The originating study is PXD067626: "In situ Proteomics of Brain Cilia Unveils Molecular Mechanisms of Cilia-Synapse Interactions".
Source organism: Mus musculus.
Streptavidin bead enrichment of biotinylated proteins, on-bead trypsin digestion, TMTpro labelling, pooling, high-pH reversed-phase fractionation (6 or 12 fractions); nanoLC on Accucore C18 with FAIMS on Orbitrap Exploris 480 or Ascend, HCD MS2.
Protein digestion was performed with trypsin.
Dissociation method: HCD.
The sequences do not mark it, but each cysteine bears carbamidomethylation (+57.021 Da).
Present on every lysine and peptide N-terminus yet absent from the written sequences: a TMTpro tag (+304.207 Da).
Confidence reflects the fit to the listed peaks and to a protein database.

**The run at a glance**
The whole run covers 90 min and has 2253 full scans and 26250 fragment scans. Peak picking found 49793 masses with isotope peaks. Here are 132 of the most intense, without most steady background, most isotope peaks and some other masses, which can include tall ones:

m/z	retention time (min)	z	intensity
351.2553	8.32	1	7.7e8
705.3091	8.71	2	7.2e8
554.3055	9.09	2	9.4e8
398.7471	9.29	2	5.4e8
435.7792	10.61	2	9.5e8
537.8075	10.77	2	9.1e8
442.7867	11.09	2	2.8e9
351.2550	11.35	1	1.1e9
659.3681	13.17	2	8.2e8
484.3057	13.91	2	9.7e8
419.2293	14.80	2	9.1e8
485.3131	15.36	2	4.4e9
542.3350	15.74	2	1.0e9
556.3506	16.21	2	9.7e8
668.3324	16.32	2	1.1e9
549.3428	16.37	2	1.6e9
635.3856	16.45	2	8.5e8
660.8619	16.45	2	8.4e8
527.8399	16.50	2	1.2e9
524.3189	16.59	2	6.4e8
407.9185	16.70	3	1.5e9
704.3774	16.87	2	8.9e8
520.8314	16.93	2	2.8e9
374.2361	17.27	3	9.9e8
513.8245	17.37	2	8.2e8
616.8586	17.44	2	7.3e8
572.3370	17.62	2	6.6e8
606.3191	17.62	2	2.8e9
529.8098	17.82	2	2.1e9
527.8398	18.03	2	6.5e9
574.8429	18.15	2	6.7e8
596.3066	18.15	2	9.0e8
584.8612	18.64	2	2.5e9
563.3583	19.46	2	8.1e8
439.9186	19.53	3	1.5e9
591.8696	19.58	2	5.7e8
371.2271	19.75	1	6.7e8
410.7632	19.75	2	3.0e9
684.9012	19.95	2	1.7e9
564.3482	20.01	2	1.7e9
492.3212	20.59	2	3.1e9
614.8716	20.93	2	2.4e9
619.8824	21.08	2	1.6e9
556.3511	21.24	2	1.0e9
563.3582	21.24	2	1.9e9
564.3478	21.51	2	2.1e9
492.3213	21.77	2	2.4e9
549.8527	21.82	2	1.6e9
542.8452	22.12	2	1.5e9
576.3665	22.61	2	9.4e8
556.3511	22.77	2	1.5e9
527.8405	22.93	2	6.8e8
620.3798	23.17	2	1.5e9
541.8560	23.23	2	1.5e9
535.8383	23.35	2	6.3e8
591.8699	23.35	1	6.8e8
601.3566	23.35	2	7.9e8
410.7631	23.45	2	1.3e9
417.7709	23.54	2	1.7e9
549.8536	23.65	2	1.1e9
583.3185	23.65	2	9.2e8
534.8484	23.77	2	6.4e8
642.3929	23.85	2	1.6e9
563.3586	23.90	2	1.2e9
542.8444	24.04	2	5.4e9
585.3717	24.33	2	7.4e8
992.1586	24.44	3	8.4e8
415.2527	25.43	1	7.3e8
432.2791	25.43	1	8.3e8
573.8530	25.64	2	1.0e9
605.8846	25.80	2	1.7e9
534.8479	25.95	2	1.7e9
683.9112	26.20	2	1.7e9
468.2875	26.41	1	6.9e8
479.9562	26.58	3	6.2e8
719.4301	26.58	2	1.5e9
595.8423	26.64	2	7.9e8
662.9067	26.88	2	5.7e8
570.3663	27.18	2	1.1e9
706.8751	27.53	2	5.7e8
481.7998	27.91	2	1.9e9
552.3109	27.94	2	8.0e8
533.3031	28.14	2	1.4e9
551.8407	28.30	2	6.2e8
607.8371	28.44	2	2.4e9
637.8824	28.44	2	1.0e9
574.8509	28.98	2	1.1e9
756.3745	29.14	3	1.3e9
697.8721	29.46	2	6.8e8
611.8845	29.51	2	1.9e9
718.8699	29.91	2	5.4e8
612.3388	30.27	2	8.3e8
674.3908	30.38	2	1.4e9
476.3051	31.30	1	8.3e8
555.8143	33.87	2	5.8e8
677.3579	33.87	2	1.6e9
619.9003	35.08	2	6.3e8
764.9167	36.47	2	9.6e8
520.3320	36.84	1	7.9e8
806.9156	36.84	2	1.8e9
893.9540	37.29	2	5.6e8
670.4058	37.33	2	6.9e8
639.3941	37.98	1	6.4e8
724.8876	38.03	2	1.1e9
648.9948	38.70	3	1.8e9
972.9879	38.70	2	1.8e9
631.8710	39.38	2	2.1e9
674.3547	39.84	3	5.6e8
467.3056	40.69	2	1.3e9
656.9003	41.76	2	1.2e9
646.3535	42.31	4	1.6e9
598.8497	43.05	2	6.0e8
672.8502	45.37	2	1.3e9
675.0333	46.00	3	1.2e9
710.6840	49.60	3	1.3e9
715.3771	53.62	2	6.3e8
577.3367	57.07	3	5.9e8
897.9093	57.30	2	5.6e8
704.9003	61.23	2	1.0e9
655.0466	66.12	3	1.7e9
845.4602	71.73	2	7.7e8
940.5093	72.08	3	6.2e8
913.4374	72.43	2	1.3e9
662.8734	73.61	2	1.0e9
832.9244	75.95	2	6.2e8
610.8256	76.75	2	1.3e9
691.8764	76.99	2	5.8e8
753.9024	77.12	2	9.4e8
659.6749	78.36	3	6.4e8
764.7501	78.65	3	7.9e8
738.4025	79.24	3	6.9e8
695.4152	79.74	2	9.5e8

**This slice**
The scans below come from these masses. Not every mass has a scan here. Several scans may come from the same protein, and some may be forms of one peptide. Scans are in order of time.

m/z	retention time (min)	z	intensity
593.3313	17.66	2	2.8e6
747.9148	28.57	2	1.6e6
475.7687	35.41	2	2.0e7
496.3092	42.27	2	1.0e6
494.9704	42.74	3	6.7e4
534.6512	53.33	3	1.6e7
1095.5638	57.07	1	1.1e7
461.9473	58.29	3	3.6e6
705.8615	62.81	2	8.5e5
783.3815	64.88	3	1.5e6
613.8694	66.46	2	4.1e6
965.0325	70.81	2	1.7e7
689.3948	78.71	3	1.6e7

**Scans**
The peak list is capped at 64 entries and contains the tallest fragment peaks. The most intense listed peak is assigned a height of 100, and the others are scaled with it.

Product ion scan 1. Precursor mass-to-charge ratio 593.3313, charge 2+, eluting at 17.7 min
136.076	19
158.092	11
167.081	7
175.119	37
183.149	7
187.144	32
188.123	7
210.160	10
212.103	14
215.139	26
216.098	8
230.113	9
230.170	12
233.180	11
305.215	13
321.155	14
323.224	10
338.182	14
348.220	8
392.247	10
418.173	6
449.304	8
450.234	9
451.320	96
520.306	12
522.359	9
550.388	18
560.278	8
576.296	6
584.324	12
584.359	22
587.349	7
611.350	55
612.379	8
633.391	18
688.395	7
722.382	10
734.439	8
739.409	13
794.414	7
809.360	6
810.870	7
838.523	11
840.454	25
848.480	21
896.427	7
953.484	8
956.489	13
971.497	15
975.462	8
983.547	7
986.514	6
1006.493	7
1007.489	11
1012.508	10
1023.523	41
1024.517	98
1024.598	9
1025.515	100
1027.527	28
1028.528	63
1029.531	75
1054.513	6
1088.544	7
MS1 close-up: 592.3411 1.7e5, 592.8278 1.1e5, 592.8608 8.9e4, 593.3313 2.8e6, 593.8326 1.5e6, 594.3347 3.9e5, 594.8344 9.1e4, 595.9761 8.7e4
Leading candidate: SQITNYR
Confidence: 75%
Labelled peaks: y1 (175.119), b5 (848.480), imm Y (136.076), b3 (633.391), y2-NH3 (321.155), y2 (338.182), cleaved tag (305.215), b2 (520.306), parent-H2O^2 (584.324), y1-NH3 (158.092), b1 (392.247), b4 (734.439), y6 (794.414)

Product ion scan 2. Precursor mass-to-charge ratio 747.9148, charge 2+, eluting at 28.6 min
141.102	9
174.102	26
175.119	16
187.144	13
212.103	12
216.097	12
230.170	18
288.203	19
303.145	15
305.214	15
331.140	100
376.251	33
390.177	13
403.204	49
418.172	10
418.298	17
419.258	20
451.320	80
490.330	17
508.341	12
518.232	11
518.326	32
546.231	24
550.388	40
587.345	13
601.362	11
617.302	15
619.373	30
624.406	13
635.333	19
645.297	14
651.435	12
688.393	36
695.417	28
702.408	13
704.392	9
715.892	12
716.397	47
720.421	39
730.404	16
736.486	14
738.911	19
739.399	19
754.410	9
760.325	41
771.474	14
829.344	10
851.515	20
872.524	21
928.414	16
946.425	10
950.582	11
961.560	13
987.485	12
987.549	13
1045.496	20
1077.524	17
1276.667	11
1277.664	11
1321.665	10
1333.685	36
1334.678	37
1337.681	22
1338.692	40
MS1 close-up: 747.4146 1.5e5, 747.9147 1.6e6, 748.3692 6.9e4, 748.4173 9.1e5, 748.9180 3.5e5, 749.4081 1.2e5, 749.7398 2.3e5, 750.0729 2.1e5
Leading candidate: IHADMDGK
Confidence: 90%
Labelled peaks: y1 (451.320), parent-NH3^2 (739.399), parent-H2O^2 (738.911), y2-H2O (490.330), y7 (1077.524), b1 (418.298), cleaved tag (305.214), b6 (987.485), y2 (508.341), y4 (754.410)

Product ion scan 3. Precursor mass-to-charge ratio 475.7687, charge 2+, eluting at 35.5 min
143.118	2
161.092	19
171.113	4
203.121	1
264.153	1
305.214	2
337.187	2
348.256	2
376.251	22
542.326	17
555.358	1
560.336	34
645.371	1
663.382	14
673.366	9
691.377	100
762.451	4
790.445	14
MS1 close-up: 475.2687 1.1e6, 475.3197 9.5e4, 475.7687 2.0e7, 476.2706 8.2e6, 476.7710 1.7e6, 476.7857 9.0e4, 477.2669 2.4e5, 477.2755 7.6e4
Leading candidate: APSMVAA
Confidence: 95%
Labelled peaks: b4 (691.377), b3 (560.336), b1 (376.251), y2 (161.092), b3-H2O (542.326), a4 (663.382), b5 (790.445), b4-H2O (673.366), int VA (171.113), a5 (762.451), int VA-CO (143.118), cleaved tag (305.214), a1 (348.256)

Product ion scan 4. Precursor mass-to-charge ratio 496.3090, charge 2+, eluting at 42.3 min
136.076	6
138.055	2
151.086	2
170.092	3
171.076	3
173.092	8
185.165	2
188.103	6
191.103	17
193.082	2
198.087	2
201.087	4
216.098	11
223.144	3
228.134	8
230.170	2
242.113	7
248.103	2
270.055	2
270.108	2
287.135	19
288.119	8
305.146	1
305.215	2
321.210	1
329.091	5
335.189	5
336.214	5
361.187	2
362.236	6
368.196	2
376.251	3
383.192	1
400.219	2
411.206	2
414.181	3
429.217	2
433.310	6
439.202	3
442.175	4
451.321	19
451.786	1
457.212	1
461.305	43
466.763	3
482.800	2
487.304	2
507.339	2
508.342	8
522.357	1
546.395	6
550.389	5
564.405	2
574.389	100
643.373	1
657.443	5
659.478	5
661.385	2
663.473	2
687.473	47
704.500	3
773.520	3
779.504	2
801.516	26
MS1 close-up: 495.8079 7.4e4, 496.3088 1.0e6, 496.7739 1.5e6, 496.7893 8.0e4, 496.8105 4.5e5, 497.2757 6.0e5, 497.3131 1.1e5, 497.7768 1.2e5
Leading candidate: GVIINTA
Confidence: 95%
Labelled peaks: b3 (574.389), b4 (687.473), b2 (461.305), b5 (801.516), y3-H2O (287.135), y2 (191.103), int NT (216.098), int IN (228.134), y3-NH3 (288.119), y2-H2O (173.092), a2 (433.310), int NT-CO (188.103), b1 (362.236), a3 (546.395), a4 (659.478), a5 (773.520), int NT-H2O (198.087), cleaved tag (305.215), parent-H2O^2 (487.304), y4-H2O (400.219), y3 (305.146)

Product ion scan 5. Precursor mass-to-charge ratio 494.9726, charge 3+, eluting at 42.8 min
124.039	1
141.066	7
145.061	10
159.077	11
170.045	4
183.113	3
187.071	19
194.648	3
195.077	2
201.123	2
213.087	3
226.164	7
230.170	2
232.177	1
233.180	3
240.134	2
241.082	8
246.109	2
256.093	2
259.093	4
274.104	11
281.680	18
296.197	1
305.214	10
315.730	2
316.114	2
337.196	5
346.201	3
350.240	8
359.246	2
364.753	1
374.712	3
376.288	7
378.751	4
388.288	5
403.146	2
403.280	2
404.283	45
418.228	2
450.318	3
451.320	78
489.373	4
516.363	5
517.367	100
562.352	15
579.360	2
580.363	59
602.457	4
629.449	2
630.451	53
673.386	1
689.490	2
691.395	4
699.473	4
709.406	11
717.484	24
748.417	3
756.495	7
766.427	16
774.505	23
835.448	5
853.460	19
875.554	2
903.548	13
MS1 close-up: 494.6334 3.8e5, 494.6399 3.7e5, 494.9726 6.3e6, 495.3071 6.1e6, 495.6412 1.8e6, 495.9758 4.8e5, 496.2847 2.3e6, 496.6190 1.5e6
Leading candidate: VIISGEEK
Confidence: 99%
Labelled peaks: b2 (517.367), y1 (451.320), y2 (580.363), b3 (630.451), b1 (404.283), b4 (717.484), b5 (774.505), int GE (187.071), y5 (853.460), y2-H2O^2 (281.680), y4 (766.427), y2-H2O (562.352), b6 (903.548), int SGE (274.104), int GE-CO (159.077), y3 (709.406), cleaved tag (305.214), int SG (145.061), int EE-H2O (241.082), b5-H2O (756.495), a1 (376.288), y1^2 (226.164), y5-H2O (835.448), int EE (259.093), b4-H2O (699.473), y3-H2O (691.395), a3 (602.457), a2 (489.373), y4-H2O (748.417), int IS-H2O (183.113), y4-H2O^2 (374.712), y3-H2O^2 (346.201), int GEE (316.114), int SGEE (403.146), int SGE-H2O (256.093), y5-H2O^2 (418.228), int IS (201.123), a4 (689.490), a6 (875.554)

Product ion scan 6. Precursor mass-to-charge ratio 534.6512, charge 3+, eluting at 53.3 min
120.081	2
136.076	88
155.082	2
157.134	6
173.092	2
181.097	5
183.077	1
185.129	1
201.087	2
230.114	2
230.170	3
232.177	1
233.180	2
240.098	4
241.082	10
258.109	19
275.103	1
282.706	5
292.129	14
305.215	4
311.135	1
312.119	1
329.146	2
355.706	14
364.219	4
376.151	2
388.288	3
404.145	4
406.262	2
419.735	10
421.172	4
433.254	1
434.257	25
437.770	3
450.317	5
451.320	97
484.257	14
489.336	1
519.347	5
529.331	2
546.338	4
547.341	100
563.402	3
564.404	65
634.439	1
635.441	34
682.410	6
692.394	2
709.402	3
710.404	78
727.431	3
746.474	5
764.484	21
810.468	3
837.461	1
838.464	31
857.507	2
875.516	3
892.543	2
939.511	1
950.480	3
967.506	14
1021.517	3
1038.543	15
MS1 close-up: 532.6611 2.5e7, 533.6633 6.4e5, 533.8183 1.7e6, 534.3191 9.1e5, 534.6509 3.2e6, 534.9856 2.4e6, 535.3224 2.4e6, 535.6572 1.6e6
Leading candidate: EIYQEALK
Confidence: 99%
Labelled peaks: b2 (547.341), y1 (451.320), imm Y (136.076), b3 (710.404), y2 (564.404), y3 (635.441), b4 (838.464), b1 (434.257), y4 (764.484), int QE (258.109), b6 (1038.543), b5 (967.506), int YQ (292.129), int AL-CO (157.134), a3 (682.410), a2 (519.347), y4-H2O (746.474), y2^2 (282.706), int YQE (421.172), cleaved tag (305.215), int QE-H2O (240.098), y5-NH3 (875.516), b5-NH3 (950.480), b6-NH3 (1021.517), y5-H2O^2 (437.770), a4 (810.468), int EA-CO (173.092), int QE-CO (230.114), int QEA (329.146), int EA (201.087), b2-H2O (529.331), b3-H2O (692.394), y5 (892.543), a1 (406.262), int AL (185.129), int QEA-H2O (311.135), int EA-H2O (183.077), a5 (939.511)

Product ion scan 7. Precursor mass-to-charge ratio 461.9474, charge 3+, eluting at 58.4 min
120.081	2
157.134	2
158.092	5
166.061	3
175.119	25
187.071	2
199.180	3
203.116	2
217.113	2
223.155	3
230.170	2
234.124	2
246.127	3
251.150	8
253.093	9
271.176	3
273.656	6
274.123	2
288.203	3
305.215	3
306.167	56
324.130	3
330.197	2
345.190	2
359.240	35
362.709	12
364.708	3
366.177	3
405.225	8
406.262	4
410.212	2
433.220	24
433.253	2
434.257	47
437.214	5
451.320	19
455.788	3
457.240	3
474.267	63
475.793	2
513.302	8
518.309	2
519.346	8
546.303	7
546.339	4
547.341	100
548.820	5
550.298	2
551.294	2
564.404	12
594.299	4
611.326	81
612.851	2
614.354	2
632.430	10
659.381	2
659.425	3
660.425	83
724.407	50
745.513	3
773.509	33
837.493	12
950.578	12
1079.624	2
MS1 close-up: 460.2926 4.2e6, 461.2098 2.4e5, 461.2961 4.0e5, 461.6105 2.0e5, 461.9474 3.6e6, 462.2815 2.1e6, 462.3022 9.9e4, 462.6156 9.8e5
Leading candidate: ELILHDALR
Confidence: 99%
Labelled peaks: b2 (547.341), b3 (660.425), y5 (611.326), y4 (474.267), y5^2 (306.167), y6 (724.407), b1 (434.257), y3 (359.240), b4 (773.509), y1 (175.119), y7 (837.493), y6^2 (362.709), y8 (950.578), a3 (632.430), int HD (253.093), a2 (519.346), int LH (251.150), b6^2 (513.302), y1-NH3 (158.092), b7^2 (548.820), int LHDA (437.214), y5-NH3 (594.299), a1 (406.262), y2-NH3 (271.176), cleaved tag (305.215), int LH-CO (223.155), int LHD (366.177), y4-NH3 (457.240), b5^2 (455.788), int HDA (324.130), y2 (288.203), a4 (745.513), y8^2 (475.793), int DA (187.071)

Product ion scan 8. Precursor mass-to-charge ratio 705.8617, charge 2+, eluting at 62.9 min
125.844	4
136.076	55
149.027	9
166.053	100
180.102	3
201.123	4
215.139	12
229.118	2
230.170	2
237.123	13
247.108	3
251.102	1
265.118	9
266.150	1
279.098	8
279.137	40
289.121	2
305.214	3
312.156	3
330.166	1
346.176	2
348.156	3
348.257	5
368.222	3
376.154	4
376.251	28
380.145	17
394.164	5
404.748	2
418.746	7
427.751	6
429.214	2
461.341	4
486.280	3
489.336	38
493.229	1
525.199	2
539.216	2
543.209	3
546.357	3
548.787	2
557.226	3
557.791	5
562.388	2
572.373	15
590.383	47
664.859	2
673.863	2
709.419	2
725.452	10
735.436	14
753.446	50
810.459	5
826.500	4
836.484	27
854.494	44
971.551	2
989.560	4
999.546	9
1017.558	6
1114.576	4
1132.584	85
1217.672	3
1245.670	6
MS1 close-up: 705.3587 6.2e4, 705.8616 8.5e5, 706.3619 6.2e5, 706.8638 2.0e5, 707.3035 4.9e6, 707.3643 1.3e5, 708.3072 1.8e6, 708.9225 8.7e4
Leading candidate: AITYTYDLM(ox)
Confidence: 99%
Labelled peaks: y1 (166.053), b7 (1132.584), imm Y (136.076), b4 (753.446), b3 (590.383), b5 (854.494), y2 (279.137), b2 (489.336), b1 (376.251), b5-H2O (836.484), int TYD (380.145), b3-H2O (572.373), b4-H2O (735.436), int TY-CO (237.123), y2-CH4SO (215.139), a4 (725.452), int TY (265.118), b6-H2O (999.546), int YD (279.098), b8 (1245.670), b6 (1017.558), a1 (348.257), y3 (394.164), a2 (461.341), y3-H2O (376.154), int DL-CO (201.123), a5 (826.500), b7-H2O (1114.576), a6 (989.560), int TY-H2O (247.108), a8 (1217.672), int YTYD (543.209), cleaved tag (305.214), y4 (557.226), parent-CH4SO^2 (673.863), a3 (562.388), int DL (229.118), y4-H2O (539.216), int YD-CO (251.102), y4-CH4SO (493.229), y3-CH4SO (330.166)

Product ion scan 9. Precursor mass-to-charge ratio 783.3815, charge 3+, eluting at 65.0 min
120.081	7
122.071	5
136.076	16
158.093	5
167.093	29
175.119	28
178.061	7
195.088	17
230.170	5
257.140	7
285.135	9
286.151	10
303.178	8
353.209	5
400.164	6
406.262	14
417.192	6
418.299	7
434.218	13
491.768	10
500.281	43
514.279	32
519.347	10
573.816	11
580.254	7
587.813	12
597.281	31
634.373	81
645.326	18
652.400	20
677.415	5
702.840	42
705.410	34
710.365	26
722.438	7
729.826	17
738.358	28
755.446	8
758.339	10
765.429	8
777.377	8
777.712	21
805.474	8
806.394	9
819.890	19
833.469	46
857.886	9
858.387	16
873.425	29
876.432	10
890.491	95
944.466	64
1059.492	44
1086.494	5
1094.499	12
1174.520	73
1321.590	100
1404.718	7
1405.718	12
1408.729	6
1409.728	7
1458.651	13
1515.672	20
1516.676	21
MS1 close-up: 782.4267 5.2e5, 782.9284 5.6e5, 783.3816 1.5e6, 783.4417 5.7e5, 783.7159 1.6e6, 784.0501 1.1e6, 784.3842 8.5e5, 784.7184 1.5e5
Leading candidate: TLDAQGHFDDAYIYMQR
Confidence: 99%
Labelled peaks: y10 (1321.590), b6 (890.491), b3 (634.373), y9 (1174.520), y7 (944.466), b5 (833.469), y8 (1059.492), b10^2 (702.840), b4 (705.410), b7^2 (514.279), y4 (597.281), y6 (873.425), int GH-CO (167.093), y1 (175.119), b11^2 (738.358), y5 (710.365), parent-NH3^3 (777.712), y12+i (1516.676), y12 (1515.672), b12^2 (819.890), b9^2 (645.326), y11^2 (729.826), int GH (195.088), y14^2+i (858.387), imm Y (136.076), b1 (406.262), y3 (434.218), y11 (1458.651), b8^2 (587.813), b13^2 (876.432), y2-NH3 (286.151), b2 (519.347), y12^2 (758.339), y14^2 (857.886), int HF (285.135), parent-H2O^3 (777.377), a5 (805.474), y2 (303.178), int HF-CO (257.140), y4-NH3 (580.254), imm F (120.081), int HFD (400.164), y3-NH3 (417.192), a4 (677.415), y1-NH3 (158.093)

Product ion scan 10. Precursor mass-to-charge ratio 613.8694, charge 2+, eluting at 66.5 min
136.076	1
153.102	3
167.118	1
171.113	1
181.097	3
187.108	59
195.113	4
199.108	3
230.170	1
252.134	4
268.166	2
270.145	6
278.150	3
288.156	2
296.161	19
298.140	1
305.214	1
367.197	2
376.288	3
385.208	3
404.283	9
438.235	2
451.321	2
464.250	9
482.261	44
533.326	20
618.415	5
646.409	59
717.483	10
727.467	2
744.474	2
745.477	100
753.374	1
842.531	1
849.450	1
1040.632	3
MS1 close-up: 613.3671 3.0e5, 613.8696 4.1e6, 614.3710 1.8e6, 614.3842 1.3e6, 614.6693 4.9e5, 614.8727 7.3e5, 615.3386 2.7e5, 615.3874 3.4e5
Leading candidate: VELVPPTPA
Confidence: 99%
Labelled peaks: b4 (745.477), y2 (187.108), b3 (646.409), y5 (482.261), b2 (533.326), int PPT (296.161), a4 (717.483), y5-H2O (464.250), b1 (404.283), y3-H2O (270.145), a3 (618.415), int PP (195.113), int PT (199.108), b7 (1040.632), int PT-H2O (181.097), y4 (385.208), int PPT-H2O (278.150), a1 (376.288), b4-H2O (727.467), y3 (288.156), y4-H2O (367.197), b5 (842.531), int PT-CO (171.113), int PP-CO (167.118), cleaved tag (305.214)

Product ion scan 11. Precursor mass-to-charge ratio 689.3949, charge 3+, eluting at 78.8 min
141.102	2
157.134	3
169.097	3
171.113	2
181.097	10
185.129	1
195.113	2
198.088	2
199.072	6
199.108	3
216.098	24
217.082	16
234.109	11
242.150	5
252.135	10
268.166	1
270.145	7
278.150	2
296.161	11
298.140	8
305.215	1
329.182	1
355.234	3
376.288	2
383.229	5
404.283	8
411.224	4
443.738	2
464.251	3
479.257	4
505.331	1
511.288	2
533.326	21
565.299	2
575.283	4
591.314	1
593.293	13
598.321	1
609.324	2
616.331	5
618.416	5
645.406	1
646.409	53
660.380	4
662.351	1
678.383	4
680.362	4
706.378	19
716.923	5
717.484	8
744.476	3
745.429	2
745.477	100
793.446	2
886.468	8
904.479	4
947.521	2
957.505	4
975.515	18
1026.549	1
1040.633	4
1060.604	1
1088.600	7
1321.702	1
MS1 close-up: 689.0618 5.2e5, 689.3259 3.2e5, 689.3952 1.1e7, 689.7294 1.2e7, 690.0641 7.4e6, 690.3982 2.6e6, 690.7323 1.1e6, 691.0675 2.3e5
Compared with scan 10, this peptide measures about 839.44 Da heavier. Recurring here: scan 10's b1, b2, b3, b4 and b7. Shifted by that mass: scan 10's y2 to 1026.549 (y10 here), y5 to 1321.702 (y13 here).
Leading candidate: VELVPPTPAEIPTAIQS
Confidence: 90%
Labelled peaks: b4 (745.477), b3 (646.409), y2-H2O (216.098), b2 (533.326), y2-NH3 (217.082), int PPTPAE (593.293), y2 (234.109), int PPT (296.161), int PT-H2O (181.097), int TPA-H2O (252.135), int PAE (298.140), b1 (404.283), a4 (717.484), int TPA (270.145), int IPTA (383.229), int IQ (242.150), y6 (616.331), a3 (618.416), int PAEI (411.224), b7 (1040.633), int PT (199.108), int PA (169.097), int PPTPA (464.251), int AI-CO (157.134), int PT-CO (171.113), int PTAIQ (511.288), a1 (376.288), int PPT-H2O (278.150), int PP (195.113), int PTPAEI (609.324), int PA-CO (141.102), y13 (1321.702), cleaved tag (305.215), int AI (185.129), y10 (1026.549), y6-H2O (598.321), a2 (505.331), y3-H2O (329.182)

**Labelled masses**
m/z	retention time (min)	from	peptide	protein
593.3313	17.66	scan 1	SQITNYR (uncertain)	Psd3, if the peptide is right
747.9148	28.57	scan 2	IHADMDGK	Psd3
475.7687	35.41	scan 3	APSMVAA	Atp5mg
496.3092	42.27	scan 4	GVIINTA	Hsd17b10
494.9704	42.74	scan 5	VIISGEEK	Ampd2
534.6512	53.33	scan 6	EIYQEALK	Ttc19
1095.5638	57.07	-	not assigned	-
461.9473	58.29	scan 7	ELILHDALR	Ttc19
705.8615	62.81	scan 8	AITYTYDLM(ox)	Ttc19
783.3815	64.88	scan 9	TLDAQGHFDDAYIYMQR	Ttc19
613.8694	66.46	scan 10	VELVPPTPA	Atp5mg
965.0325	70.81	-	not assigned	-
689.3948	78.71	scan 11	VELVPPTPAEIPTAIQS	Atp5mg

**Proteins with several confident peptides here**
- Scans 3, 10 and 11: 3 peptides of ATP synthase F(0) complex subunit g, mitochondrial (Atp5mg, Q9CPQ8). These scans cover residues 12-18 and 36-52 of its 103 residues.
- Scans 6, 7, 8 and 9: 4 peptides of Tetratricopeptide repeat protein 19, mitochondrial (Ttc19, Q8CC21). These scans cover residues 107-115, 125-133, 278-294 and 329-336 of its 365 residues.